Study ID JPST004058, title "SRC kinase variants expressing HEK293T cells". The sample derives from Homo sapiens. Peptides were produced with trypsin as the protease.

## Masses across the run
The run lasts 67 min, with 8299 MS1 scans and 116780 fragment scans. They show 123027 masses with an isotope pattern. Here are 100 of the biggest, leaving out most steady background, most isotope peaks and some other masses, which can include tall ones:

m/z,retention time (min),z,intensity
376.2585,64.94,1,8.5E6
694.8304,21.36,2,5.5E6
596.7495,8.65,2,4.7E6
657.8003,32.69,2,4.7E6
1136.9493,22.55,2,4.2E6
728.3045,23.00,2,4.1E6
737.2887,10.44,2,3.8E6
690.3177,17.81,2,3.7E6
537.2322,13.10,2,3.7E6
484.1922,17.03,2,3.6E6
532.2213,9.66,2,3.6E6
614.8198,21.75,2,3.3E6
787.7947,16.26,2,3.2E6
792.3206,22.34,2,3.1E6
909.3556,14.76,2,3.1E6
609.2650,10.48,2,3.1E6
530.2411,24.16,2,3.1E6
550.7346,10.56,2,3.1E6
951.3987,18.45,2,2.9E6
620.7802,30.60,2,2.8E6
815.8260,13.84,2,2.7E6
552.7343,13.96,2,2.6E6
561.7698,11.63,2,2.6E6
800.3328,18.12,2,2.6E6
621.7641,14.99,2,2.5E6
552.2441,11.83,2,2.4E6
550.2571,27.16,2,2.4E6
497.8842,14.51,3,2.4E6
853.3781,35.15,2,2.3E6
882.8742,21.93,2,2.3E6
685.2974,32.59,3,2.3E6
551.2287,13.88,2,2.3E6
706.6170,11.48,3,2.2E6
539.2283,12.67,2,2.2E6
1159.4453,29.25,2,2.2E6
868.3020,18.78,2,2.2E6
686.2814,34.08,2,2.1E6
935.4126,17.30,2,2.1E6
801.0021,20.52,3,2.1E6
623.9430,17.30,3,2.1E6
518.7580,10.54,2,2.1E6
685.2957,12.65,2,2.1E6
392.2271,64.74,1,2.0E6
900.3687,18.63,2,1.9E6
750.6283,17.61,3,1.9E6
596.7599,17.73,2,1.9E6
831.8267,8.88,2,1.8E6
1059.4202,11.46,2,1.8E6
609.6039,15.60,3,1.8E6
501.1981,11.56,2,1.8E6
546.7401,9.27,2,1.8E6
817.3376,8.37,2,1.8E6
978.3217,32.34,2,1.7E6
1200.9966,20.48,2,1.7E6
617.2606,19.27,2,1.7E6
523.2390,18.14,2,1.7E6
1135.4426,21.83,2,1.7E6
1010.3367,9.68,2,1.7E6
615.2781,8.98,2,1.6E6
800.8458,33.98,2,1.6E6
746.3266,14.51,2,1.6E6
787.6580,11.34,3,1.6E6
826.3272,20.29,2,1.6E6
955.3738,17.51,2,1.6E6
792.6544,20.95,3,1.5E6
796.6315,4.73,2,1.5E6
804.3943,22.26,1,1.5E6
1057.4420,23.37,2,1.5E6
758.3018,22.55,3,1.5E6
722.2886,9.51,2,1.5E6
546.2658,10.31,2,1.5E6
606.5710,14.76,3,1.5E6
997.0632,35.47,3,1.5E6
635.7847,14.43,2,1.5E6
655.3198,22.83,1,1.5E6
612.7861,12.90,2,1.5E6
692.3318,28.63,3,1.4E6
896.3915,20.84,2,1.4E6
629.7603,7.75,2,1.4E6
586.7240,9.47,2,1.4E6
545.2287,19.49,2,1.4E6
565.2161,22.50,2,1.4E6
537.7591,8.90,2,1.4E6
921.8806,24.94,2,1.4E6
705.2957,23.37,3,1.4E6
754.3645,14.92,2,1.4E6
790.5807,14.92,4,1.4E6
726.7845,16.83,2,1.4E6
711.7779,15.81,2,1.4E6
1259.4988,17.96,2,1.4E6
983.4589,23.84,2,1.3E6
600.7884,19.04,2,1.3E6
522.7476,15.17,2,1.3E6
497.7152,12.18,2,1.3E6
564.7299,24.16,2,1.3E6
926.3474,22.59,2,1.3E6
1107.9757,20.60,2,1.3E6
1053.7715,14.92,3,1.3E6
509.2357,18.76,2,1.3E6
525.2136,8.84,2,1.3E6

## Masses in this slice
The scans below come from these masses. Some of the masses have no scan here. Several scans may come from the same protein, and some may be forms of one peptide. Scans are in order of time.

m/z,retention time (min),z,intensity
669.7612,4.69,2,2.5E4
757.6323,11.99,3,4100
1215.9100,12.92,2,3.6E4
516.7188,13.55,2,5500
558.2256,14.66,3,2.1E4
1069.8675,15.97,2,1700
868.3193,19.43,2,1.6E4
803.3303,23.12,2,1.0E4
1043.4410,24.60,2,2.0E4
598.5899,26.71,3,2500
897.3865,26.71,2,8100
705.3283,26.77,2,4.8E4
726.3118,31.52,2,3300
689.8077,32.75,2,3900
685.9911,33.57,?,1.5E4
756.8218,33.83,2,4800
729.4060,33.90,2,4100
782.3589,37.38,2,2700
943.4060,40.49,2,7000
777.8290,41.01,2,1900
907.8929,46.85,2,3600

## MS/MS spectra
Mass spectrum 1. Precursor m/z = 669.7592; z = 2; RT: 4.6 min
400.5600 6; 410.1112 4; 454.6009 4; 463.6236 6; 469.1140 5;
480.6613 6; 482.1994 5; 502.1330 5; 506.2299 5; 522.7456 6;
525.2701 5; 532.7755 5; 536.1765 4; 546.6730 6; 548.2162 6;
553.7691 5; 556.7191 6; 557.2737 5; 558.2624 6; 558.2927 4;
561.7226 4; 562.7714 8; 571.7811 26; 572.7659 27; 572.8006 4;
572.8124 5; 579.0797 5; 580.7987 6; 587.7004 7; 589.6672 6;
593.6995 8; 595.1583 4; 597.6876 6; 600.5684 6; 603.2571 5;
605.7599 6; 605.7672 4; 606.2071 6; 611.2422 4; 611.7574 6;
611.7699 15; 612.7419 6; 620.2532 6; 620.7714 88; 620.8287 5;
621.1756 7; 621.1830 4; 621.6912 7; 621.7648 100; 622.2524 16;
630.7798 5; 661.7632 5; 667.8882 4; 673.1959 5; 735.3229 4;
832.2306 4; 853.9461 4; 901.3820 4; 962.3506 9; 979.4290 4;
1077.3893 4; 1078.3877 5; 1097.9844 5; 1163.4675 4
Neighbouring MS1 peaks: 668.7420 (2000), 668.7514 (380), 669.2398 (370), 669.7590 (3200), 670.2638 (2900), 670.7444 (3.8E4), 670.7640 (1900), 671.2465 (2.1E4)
Putative IDs: {"RS(+79.97)SRS(+79.97)VEDDK": 0.30, "RS(+79.97)S(+79.97)RSVEDDK": 0.30, "RSS(+79.97)RS(+79.97)VEDDK": 0.25}
Positional isomers that this scan does not fully resolve.
Ion assignments, taking the likeliest candidate:
ion	m/z
b9-18^2	587.70
precursor-98^2	620.77
b6-98	735.32
b7	962.35
b8	1077.39
b8 iso1	1078.39

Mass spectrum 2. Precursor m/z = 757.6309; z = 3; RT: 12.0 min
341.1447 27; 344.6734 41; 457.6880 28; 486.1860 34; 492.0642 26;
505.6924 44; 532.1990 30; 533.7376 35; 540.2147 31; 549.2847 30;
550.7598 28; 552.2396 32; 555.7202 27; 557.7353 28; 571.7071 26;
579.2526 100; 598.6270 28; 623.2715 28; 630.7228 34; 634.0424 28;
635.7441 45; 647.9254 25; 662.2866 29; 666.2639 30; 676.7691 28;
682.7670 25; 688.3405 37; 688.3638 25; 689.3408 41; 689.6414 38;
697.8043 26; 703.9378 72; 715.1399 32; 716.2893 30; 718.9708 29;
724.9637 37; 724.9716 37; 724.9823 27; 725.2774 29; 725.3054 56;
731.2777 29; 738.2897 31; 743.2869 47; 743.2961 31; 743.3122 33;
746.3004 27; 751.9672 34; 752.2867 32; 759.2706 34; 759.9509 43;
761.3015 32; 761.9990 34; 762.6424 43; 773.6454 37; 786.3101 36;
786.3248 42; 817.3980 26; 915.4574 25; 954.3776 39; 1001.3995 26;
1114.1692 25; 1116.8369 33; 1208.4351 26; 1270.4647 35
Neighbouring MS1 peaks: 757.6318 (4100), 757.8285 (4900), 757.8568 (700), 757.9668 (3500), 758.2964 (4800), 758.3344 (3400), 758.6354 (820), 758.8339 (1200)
Putative IDs: {"HLDGEEDGSSDQSQAS(+79.97)GTTGGR": 0.40, "HLDGEEDGSSDQSQASGT(+79.97)TGGR": 0.35, "HLDGEEDGSSDQSQASGTT(+79.97)GGR": 0.15}
Positional isomers that this scan does not fully resolve.
Ion assignments, taking the likeliest candidate:
ion	m/z
b6^2	341.14
y8-98^2	344.67
y9^2	457.69
b5	552.24
b11^2	571.71
b12^2	635.74
y13^2	666.26
y8-98	688.34
precursor-98^3	724.97
precursor-98^3 iso1	725.31
y15^2	738.29
b14^2	743.29
y8	786.31
y10	1001.40
b12	1270.46

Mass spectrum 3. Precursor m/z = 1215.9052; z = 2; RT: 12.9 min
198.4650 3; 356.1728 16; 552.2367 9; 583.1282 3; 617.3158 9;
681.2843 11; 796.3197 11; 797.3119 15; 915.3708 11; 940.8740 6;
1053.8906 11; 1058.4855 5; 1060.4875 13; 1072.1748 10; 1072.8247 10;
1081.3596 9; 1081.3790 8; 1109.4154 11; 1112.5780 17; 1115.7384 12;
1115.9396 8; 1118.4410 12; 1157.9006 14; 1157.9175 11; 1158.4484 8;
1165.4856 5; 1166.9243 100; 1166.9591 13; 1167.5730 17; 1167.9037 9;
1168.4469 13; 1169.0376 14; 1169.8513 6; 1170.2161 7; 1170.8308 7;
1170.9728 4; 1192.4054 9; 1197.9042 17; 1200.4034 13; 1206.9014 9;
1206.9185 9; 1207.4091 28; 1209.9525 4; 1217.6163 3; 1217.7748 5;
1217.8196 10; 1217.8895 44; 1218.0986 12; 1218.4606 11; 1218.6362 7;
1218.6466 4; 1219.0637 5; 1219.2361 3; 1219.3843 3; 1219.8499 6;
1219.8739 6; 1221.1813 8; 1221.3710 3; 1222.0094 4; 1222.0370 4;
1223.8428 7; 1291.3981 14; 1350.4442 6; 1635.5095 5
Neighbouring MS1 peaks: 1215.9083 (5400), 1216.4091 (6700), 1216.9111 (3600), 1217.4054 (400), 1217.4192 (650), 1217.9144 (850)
Putative IDs: no peptide assigned

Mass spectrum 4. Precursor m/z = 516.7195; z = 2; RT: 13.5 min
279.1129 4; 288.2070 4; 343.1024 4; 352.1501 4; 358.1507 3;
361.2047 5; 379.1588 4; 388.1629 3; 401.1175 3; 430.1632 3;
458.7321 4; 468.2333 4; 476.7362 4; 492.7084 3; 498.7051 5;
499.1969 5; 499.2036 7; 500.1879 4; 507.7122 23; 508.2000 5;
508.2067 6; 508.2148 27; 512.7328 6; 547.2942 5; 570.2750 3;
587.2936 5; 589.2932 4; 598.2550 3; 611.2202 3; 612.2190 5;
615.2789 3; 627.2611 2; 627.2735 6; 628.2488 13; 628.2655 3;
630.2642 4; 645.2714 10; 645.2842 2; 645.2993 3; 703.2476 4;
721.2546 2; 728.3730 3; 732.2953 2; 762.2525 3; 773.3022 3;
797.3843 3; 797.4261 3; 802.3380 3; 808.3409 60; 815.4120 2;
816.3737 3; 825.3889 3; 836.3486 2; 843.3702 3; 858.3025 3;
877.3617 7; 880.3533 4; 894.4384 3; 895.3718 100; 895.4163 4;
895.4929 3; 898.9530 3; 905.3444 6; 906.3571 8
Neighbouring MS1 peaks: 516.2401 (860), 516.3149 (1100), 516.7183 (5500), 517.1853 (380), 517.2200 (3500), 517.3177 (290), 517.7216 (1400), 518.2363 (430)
Putative IDs: {"HSYQVY(+79.97)R": 0.99}
Ion assignments:
ion	m/z
int. VY(+79.97)	343.10
int. SYQ	379.16
b3	388.16
y2-17	401.12
b4-17	499.20
y3-18	499.20
y3-17	500.19
precursor-18^2	507.71
precursor-17^2	508.21
precursor-18^2 iso1	508.21
a5	587.29
b5-17	598.26
b5	615.28
y4-18	627.26
y4-17	628.25
y4	645.27
y5	808.34
b6	858.30
y6-18	877.36
y6	895.37

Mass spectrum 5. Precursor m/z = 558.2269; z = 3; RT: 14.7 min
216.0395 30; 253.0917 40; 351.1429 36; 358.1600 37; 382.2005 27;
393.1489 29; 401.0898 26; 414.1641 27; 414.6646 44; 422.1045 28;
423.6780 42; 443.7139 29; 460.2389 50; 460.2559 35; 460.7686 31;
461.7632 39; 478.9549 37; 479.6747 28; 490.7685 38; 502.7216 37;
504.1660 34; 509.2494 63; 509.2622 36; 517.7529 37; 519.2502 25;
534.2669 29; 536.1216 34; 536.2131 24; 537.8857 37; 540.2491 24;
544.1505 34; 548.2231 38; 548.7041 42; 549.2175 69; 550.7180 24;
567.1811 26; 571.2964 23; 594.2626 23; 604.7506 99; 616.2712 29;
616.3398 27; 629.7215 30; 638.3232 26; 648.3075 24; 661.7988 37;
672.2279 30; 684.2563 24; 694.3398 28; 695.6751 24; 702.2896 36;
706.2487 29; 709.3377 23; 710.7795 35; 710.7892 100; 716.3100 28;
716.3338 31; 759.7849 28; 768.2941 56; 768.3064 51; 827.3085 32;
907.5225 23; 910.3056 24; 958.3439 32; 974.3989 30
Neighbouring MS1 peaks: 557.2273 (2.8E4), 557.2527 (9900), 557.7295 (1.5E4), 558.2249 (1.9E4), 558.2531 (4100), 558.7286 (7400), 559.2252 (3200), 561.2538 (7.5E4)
Putative IDs: {"HDPDLHMHQGY(+79.97)DK": 0.90}
Ion assignments:
ion	m/z
imm Y(ph)	216.04
b2	253.09
b6^2	358.16
y6^2	414.16
b7^2	423.68
y7^2	479.67
int. LHMH	519.25
y9^2	604.75
y5-18	672.23
y11-17^2	702.29
y11^2	710.79
y12-17^2	759.78
y12^2	768.31
y6	827.31
y7	958.34

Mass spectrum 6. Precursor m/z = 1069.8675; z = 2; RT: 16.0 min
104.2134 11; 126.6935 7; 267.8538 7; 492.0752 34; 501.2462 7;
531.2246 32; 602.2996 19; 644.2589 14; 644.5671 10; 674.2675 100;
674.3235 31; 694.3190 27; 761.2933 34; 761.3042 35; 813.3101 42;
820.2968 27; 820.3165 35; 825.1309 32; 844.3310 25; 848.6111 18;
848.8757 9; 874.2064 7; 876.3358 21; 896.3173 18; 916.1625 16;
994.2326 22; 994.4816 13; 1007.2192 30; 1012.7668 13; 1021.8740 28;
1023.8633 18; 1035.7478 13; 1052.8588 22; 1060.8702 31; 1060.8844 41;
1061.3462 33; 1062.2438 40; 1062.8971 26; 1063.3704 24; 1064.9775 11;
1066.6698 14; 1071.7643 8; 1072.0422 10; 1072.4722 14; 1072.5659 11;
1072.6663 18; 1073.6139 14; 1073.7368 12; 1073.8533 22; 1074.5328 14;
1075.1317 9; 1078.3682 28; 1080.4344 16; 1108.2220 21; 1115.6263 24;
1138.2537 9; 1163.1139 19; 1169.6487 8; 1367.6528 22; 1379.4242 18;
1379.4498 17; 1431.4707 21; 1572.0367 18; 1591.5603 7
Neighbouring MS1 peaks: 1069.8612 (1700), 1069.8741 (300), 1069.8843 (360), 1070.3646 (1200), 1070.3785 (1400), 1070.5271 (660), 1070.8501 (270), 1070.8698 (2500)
Putative IDs: {"WC(+57.02)NSGSQEEGY(+79.97)SQY(+79.97)QR": 0.80, "WC(+57.02)NSGSQEEGYS(+79.97)QY(+79.97)QR": 0.05, "something else": 0.15}
Positional isomers that this scan does not fully resolve.
Ion assignments, taking the likeliest candidate:
ion	m/z
y4	674.27
y5	761.29
b7	820.30
precursor-18^2	1060.87
y7	1061.35
b9	1078.37
y12	1591.56

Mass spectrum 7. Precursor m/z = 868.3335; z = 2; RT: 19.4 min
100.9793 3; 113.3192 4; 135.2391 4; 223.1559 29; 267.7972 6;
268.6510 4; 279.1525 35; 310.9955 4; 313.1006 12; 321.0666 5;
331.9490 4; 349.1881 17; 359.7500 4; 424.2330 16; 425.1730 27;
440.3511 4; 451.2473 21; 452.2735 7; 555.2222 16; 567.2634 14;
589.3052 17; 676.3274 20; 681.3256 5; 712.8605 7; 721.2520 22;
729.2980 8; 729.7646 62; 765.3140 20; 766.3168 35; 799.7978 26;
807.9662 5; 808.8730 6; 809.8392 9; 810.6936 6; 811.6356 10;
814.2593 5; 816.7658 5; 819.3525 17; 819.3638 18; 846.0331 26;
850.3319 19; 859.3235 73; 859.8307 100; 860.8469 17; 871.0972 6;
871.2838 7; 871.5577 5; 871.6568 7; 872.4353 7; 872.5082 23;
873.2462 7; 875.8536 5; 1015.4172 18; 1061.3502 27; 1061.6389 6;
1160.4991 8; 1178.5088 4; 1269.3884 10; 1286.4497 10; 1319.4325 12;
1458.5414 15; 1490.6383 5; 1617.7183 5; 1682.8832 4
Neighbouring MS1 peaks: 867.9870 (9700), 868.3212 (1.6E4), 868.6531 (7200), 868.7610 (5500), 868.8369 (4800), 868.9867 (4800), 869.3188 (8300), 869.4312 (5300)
Putative IDs: {"HLAEHSPY(+79.97)Y(+79.97)EAMK": 0.75, "something else": 0.25}
Ion assignments:
ion	m/z
a2	223.16
y3	349.19
y5	721.25
b11^2	729.76
y12^2	799.80
precursor-98^2	819.35
precursor-18^2	859.32
precursor-17^2	859.83
b8	1015.42
y7	1061.35
b11	1458.54

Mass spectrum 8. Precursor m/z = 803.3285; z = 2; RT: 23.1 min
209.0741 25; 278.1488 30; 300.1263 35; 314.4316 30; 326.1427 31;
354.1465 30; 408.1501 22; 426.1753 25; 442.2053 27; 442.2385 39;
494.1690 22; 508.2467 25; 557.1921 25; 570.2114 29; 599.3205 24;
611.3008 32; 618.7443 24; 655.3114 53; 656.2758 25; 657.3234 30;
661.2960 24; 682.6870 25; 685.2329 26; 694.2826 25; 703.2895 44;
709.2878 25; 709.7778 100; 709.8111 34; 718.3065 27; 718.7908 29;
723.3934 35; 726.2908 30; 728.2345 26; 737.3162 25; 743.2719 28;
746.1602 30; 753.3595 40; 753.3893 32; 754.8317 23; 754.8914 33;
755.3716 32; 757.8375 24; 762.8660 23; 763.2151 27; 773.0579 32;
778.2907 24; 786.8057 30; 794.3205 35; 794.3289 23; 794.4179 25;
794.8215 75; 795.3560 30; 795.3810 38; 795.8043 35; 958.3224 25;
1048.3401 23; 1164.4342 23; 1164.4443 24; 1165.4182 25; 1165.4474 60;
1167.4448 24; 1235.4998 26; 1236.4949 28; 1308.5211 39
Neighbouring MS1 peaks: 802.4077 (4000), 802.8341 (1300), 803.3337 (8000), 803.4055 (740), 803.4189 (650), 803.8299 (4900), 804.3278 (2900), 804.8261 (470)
Putative IDs: {"GNQAAY(+79.97)EHFETMK": 0.98}
Ion assignments:
ion	m/z
y2	278.15
b3	300.13
b4-17	354.15
b5	442.21
y4	508.25
y5	655.31
b6	685.23
y11-17^2	709.29
precursor-18^2	794.32
precursor-17^2	794.82
y8	1164.44
y9	1235.50
y9 iso1	1236.49

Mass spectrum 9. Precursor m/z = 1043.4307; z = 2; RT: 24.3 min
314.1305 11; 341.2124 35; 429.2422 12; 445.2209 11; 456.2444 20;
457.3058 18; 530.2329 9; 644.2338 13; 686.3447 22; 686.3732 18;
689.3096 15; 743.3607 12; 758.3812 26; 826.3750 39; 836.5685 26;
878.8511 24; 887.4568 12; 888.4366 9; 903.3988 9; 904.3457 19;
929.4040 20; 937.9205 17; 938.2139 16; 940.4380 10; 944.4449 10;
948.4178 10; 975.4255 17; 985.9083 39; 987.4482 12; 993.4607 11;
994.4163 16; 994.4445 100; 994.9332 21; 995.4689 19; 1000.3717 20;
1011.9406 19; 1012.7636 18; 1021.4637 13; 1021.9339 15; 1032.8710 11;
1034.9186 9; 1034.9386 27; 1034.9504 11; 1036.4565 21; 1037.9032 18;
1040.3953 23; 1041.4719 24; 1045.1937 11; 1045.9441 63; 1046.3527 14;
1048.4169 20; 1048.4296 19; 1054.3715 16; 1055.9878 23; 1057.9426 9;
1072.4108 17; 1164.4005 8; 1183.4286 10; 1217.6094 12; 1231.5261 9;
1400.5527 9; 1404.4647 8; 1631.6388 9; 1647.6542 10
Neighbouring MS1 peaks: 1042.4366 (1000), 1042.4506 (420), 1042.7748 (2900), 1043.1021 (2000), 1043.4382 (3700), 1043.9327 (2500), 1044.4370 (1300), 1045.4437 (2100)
Putative IDs: {"LSEVEEAQEAS(+79.97)M(+15.99)ETDPKP": 0.80, "LSEVEEAQEASM(+15.99)ET(+79.97)DPKP": 0.05}
Positional isomers that this scan does not fully resolve.
Ion assignments, taking the likeliest candidate:
ion	m/z
y3	341.21
b4	429.24
y4	456.24
y6	686.34
y15^2	878.85
y17-98^2	937.92
b17^2	985.91
precursor-98^2	994.44
y8	1000.37
precursor-17^2	1034.92
y9-17	1054.37
y10-17	1183.43
b12	1400.55
b15-98	1647.65

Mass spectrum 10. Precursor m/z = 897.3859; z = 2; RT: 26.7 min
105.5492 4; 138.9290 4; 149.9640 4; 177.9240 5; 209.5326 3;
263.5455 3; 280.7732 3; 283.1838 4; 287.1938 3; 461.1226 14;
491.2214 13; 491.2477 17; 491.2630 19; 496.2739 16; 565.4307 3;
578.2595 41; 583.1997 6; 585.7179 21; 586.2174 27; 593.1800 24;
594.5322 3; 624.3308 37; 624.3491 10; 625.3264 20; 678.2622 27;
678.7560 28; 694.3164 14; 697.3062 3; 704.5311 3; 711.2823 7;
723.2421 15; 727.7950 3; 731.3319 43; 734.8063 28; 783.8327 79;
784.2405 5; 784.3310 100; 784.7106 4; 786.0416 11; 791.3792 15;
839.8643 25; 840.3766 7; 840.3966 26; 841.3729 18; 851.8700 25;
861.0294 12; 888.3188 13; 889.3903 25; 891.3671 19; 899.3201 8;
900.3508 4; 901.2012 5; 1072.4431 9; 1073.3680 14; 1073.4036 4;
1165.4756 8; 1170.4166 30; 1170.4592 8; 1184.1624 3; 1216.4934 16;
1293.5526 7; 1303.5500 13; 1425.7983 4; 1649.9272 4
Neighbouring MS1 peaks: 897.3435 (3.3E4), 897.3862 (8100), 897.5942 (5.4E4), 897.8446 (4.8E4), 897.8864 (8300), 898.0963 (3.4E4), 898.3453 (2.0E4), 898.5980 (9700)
Putative IDs: {"DLPLGQPHY(+79.97)DSPSC(+57.02)K": 0.99}
Ion assignments:
ion	m/z
y4	491.22
b5	496.27
y5	578.26
y9^2	585.72
y9^2 iso1	586.22
b6	624.33
y11^2	678.26
y12^2	734.81
y14^2	839.86
y8	1073.37
y9	1170.42
b10	1216.49
b11	1303.55

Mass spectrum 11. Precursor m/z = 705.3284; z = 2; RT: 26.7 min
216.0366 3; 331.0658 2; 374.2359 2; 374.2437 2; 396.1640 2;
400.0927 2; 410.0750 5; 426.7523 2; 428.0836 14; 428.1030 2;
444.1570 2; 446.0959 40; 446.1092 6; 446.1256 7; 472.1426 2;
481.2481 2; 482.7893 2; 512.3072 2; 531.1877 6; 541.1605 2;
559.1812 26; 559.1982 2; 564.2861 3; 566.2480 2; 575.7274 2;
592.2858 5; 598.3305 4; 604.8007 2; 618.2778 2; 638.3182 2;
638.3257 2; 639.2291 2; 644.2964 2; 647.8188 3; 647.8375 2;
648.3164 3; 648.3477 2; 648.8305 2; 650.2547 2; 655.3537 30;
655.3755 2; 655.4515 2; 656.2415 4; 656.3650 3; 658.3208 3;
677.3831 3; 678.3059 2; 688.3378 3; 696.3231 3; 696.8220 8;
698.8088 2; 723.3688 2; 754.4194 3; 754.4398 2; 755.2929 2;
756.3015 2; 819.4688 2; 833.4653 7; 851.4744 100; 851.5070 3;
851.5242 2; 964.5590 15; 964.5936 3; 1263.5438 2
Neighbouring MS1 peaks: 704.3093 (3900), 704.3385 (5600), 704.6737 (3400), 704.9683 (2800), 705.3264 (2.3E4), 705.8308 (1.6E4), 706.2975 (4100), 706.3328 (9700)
Putative IDs: {"DSY(+79.97)LPVGSHNLK": 0.99}
Ion assignments:
ion	m/z
y3	374.24
int. GSHN	396.16
b3-18	428.08
int. SY(+79.97)L	444.16
b3	446.10
y9^2	482.79
a4	531.19
b4-18	541.16
b4	559.18
b10^2	575.73
int. PVGSHN	592.29
y5	598.33
y6-17	638.33
y11^2	647.82
y11^2 iso1	648.32
y6	655.35
b5	656.24
precursor-18^2	696.32
precursor-17^2	696.82
y7	754.42
b6	755.29
y8-18	833.47
y8	851.47
y9	964.56
b11	1263.54

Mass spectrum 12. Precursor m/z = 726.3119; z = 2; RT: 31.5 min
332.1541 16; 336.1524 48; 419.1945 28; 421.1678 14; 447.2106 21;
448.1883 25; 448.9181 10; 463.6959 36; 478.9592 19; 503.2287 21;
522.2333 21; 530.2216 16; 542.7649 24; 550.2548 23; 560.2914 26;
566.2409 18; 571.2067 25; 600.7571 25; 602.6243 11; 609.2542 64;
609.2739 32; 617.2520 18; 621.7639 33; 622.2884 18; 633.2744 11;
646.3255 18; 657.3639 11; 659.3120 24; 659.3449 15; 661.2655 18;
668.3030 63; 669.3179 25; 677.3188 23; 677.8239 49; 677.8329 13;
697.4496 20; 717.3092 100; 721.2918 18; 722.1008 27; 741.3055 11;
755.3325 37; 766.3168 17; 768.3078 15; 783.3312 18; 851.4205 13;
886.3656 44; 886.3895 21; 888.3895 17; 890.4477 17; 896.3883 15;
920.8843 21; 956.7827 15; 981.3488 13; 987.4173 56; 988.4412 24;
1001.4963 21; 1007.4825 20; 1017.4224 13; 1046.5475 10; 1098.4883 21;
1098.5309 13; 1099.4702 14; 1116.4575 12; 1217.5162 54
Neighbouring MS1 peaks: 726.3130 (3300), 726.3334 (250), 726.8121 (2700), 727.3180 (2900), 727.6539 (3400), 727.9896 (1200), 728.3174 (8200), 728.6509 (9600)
Putative IDs: {"SFTETMSSLS(+79.97)PGK": 0.95}
Ion assignments:
ion	m/z
b3	336.15
int. MSSL	419.19
b5	566.24
y11^2	609.25
y7-98	657.36
y6	668.30
precursor-98^2	677.32
precursor-18^2	717.31
y7	755.33
b7-18	766.32
y8	886.37
y9	987.42
y10	1116.46
y11	1217.52

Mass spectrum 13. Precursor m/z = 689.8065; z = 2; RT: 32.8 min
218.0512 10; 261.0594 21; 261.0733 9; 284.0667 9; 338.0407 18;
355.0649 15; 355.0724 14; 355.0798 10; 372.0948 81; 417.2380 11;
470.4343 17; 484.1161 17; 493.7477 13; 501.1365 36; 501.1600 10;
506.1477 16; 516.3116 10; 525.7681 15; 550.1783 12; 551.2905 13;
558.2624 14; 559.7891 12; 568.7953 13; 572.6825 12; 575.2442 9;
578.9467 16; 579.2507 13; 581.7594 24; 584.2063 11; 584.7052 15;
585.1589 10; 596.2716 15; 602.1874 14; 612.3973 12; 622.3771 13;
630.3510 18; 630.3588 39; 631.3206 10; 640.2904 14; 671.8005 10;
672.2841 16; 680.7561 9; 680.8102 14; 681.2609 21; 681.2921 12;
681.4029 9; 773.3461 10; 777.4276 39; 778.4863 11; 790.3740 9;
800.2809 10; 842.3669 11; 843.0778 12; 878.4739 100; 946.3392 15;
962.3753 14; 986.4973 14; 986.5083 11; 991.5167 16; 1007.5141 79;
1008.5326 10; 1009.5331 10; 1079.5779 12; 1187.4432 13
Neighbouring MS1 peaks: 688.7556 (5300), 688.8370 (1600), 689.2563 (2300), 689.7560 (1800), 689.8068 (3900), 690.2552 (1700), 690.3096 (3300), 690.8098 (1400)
Putative IDs: {"Y(+79.97)QETFNVIER": 0.99}
Ion assignments:
ion	m/z
b2-17	355.07
b2	372.09
y3	417.24
b3-17	484.12
b3	501.14
y4	516.31
b4-17	585.16
b4	602.19
y5	630.36
precursor-18^2	680.81
precursor-17^2	681.29
y6	777.43
y7	878.47
b7	962.38
y8	1007.51
b9-17	1187.44

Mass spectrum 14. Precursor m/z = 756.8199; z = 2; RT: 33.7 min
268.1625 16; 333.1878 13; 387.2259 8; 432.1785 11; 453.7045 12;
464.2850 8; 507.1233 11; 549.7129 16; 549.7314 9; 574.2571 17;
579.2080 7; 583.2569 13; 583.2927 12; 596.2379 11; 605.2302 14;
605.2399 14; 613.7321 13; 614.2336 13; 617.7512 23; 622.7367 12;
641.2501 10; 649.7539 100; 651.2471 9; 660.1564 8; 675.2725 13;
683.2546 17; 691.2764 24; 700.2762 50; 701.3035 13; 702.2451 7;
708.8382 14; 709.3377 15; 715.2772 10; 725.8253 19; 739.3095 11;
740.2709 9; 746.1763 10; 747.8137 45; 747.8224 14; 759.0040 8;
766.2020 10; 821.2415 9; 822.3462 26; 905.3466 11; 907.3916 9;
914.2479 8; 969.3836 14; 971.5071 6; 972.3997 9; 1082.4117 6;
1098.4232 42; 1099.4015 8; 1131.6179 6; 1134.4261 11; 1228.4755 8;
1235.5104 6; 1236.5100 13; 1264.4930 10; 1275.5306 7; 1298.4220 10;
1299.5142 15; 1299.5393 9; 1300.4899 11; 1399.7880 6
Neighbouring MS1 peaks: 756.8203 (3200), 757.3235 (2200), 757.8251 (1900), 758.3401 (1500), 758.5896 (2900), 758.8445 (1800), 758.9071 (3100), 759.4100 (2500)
Putative IDs: {"ITAEEM(+15.99)Y(+79.97)DIFGK": 0.99}
Ion assignments:
ion	m/z
b3-18	268.16
y4	464.29
y8^2	549.71
y9-18^2	605.23
y9^2	614.23
y10-64^2	617.75
y10^2	649.75
y11-18^2	691.28
y11^2	700.28
precursor-18^2	747.81
y6	822.35
y7	969.38
y8	1098.42

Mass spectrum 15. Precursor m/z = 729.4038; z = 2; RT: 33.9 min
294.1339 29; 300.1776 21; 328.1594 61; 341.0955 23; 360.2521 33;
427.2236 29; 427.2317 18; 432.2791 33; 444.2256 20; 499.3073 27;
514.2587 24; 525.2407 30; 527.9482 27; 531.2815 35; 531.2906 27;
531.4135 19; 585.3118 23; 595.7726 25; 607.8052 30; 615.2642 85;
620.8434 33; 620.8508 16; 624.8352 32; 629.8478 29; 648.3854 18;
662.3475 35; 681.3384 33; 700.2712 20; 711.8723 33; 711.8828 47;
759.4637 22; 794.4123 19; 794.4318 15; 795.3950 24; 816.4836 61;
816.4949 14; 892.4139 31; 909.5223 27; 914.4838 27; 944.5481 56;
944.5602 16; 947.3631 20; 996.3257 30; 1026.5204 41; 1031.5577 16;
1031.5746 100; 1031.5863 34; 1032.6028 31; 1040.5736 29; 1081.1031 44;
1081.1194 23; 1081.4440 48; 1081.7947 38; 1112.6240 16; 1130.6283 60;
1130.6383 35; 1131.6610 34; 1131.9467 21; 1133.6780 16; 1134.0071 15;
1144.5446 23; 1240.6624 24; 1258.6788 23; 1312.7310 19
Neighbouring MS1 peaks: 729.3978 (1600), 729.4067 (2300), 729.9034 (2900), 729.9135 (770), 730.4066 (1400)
Putative IDs: {"AQQVSQGLDVLTAK": 0.99}
Ion assignments:
ion	m/z
b3	328.16
b4	427.23
y4	432.28
b5	514.26
y12-18^2	620.85
y12^2	629.85
b7-18	681.34
y7	759.46
b8-18	794.41
b8-17	795.40
y8	816.48
y9	944.55
b10	1026.52
y10	1031.57
y11-18	1112.62
y11	1130.64
b12	1240.66
y12	1258.68

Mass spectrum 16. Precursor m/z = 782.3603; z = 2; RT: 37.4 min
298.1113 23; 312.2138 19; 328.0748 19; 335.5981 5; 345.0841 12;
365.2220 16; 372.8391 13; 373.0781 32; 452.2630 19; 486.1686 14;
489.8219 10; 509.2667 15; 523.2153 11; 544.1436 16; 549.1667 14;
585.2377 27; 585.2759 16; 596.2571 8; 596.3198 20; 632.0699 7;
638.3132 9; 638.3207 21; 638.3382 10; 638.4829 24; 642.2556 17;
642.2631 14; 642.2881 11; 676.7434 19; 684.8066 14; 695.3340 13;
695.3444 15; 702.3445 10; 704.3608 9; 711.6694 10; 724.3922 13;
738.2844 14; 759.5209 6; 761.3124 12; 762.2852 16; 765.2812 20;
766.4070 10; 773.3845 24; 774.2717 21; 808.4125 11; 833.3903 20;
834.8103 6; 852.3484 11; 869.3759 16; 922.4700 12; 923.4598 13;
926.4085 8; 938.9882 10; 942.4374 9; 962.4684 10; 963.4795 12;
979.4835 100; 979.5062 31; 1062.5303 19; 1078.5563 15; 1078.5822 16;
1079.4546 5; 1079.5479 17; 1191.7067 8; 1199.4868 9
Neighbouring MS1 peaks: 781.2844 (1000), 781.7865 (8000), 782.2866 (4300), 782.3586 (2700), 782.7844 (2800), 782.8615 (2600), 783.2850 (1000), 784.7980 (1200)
Putative IDs: {"Y(+79.97)EIVGNLGEGTFGK": 0.99}
Ion assignments:
ion	m/z
a2	345.08
b2	373.08
b3	486.17
y5	509.27
b4	585.24
y12^2	596.32
y6	638.31
b5	642.26
y7	695.33
b6-18	738.28
y8	808.41
b7-17	852.35
b7	869.38
y9	922.47
b8	926.41
y10-17	962.47
y10	979.48
y11	1078.56

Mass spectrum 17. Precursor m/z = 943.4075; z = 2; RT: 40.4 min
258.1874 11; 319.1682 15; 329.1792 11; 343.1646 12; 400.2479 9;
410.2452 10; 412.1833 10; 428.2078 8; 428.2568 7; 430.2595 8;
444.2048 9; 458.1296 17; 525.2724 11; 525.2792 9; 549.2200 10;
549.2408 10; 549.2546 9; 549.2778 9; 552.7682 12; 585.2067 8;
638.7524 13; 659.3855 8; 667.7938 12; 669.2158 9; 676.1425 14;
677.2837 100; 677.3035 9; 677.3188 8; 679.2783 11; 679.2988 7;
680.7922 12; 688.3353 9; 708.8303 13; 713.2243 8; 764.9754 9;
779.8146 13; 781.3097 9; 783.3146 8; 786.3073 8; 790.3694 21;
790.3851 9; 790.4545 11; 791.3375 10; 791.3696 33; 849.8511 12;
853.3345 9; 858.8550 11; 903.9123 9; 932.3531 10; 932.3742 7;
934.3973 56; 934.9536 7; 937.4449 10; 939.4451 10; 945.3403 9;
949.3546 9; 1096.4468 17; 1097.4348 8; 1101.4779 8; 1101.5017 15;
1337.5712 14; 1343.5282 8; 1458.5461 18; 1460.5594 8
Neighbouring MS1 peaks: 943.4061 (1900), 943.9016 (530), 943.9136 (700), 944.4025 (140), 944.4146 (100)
Putative IDs: {"LGSAVDY(+79.97)YFIQDDGSR": 0.80, "LGSAVDYY(+79.97)FIQDDGSR": 0.15}
Positional isomers that this scan does not fully resolve.
Ion assignments, taking the likeliest candidate:
ion	m/z
y3	319.17
b4	329.18
b5-18	410.25
b5	428.26
int. VDY(+79.97)	458.13
b6-18	525.27
y5	549.22
y6	677.28
b7	786.31
y7	790.37
y14-17^2	849.85
precursor-18^2	934.40
y8	937.44
b8	949.35
b9	1096.45
b11	1337.57
y10	1343.53
y11	1458.55

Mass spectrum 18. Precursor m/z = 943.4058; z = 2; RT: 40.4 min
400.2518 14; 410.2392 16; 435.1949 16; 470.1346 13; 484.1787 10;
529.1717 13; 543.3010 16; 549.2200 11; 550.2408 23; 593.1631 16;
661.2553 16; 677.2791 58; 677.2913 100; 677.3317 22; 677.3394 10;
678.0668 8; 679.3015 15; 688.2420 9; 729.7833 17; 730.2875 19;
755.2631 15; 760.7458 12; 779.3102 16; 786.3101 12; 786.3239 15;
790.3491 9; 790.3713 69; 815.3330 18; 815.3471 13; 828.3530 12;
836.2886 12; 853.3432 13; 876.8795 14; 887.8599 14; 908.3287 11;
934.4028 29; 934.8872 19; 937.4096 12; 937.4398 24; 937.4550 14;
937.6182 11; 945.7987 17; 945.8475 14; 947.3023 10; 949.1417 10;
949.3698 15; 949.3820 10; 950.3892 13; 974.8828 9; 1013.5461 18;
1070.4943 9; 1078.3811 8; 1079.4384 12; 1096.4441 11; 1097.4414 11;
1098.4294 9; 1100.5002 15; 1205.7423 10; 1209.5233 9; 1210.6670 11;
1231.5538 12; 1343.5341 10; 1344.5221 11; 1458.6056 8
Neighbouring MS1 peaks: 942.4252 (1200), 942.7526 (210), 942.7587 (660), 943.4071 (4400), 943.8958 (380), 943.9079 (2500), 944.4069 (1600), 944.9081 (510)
Putative IDs: {"LGSAVDY(+79.97)YFIQDDGSR": 0.99}
Ion assignments:
ion	m/z
b5-18	410.24
int. AVDY(+79.97)	529.17
y5	549.22
y6	677.28
y11^2	729.78
y11^2 iso1	730.29
y12^2	779.31
b7	786.31
y7	790.37
precursor-18^2	934.40
precursor-17^2	934.89
y8	937.44
b8	949.37
b9	1096.44
b9 iso1	1097.44
y9	1100.50
b10	1209.52
y10	1343.53

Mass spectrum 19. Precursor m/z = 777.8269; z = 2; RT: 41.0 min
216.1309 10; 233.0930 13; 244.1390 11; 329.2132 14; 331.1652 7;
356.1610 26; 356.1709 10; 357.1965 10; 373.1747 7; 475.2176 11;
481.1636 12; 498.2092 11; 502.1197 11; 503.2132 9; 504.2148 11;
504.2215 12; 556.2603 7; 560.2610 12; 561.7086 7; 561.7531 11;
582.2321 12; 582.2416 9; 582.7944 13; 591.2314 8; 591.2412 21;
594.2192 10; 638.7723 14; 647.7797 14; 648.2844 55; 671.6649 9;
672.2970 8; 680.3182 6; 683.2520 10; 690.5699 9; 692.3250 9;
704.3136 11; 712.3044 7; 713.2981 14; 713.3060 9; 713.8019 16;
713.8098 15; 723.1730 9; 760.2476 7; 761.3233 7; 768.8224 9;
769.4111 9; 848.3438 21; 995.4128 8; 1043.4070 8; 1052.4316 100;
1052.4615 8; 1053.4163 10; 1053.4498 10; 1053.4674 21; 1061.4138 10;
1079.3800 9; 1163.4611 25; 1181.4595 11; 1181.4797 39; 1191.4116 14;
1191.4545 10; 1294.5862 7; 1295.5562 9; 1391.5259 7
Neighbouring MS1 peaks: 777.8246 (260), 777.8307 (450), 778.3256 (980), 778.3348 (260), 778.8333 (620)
Putative IDs: {"EMLEGFY(+79.97)EEISK": 0.99}
Ion assignments:
ion	m/z
a2	233.09
b3-18	356.16
y7^2	498.21
int. Y(+79.97)EE	502.12
b4	503.21
y9-18^2	582.23
y9^2	591.24
y10-18^2	638.77
y10^2	647.78
y11^2	713.31
y11^2 iso1	713.81
precursor-18^2	768.82
y6	848.34
y7	995.41
y8	1052.43
b8	1079.38
y9-18	1163.46
y9	1181.48

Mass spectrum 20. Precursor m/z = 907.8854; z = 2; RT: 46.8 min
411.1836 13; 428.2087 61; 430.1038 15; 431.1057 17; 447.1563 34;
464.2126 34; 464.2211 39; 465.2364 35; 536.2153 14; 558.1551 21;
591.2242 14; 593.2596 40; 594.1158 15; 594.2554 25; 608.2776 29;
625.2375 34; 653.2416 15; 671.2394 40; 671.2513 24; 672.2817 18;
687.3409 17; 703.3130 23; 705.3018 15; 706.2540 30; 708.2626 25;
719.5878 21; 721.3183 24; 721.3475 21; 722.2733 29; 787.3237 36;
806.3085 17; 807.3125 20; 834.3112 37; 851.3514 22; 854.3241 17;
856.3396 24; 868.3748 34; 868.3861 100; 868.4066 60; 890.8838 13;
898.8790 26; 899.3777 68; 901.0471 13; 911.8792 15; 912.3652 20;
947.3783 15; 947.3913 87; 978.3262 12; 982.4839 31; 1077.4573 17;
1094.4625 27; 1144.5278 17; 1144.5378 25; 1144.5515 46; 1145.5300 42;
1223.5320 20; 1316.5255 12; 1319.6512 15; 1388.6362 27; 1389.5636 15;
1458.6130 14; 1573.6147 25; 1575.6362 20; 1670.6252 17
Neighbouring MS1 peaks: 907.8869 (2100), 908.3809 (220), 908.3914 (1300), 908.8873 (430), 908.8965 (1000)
Putative IDs: {"LQDAY(+79.97)YIFQEMADK": 0.99}
Ion assignments:
ion	m/z
b4-17	411.18
b4	428.21
int. DAY(+79.97)	430.10
int. EMAD	447.16
y4	464.22
int. FQEM	536.22
int. AY(+79.97)YI	591.22
y5	593.26
b5-18	653.24
b5	671.24
y6-18	703.31
y6	721.32
y12^2	787.32
a6	806.31
b6	834.31
y13^2	851.35
y7	868.39
precursor-18^2	898.88
precursor-17^2	899.38
b7	947.39
b8	1094.46
y9	1144.54
y11	1458.61
y12	1573.61

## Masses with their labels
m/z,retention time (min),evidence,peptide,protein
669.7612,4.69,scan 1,RS(+79.97)SRS(+79.97)VEDDK (site uncertain),CLK3
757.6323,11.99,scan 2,HLDGEEDGSSDQSQAS(+79.97)GTTGGR (site uncertain),MAGED2
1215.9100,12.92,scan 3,unlabelled,-
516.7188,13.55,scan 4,HSYQVY(+79.97)R,NET1
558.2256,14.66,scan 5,HDPDLHMHQGY(+79.97)DK,CDCA2
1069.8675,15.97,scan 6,WC(+57.02)NSGSQEEGY(+79.97)SQY(+79.97)QR (site uncertain),THOC7
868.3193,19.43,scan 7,HLAEHSPY(+79.97)Y(+79.97)EAMK (uncertain),"TRAP1, if the peptide is right"
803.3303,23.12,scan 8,GNQAAY(+79.97)EHFETMK,VCL
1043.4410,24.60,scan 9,LSEVEEAQEAS(+79.97)M(+15.99)ETDPKP (site uncertain),THOC7
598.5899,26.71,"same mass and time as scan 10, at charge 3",DLPLGQPHY(+79.97)DSPSC(+57.02)K,AHDC1
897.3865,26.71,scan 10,DLPLGQPHY(+79.97)DSPSC(+57.02)K,AHDC1
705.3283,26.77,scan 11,DSY(+79.97)LPVGSHNLK,POLE
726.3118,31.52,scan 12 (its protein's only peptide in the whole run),SFTETMSSLS(+79.97)PGK,MYG1 (rests on one peptide)
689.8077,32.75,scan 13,Y(+79.97)QETFNVIER,ECH1
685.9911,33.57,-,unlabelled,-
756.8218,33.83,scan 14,ITAEEM(+15.99)Y(+79.97)DIFGK,SF3B6
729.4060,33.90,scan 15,AQQVSQGLDVLTAK,VCL
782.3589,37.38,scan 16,Y(+79.97)EIVGNLGEGTFGK,CLK3
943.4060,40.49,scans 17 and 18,LGSAVDY(+79.97)YFIQDDGSR,POLE
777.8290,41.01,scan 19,EMLEGFY(+79.97)EEISK,FHOD1
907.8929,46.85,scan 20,LQDAY(+79.97)YIFQEMADK,COPE

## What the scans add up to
- Scans 1 and 16: 2 peptides of Dual specificity protein kinase CLK3 (CLK3, P49761). These scans cover residues 131-140 and 156-169 of its 490 residues.
- Scans 6 and 9: 2 peptides of THO complex subunit 7 (THOC7, Q6I9Y2). These scans cover residues 37-52 and 187-204 of its 204 residues.
- Scans 8 and 15: 2 peptides of Vinculin (VCL, P18206). These scans cover residues 353-366 and 687-699 of its 1134 residues.
- Scans 11, 17 and 18: 2 peptides of DNA polymerase epsilon catalytic subunit A (POLE, Q07864). These scans cover residues 78-93 and 414-425 of its 2286 residues.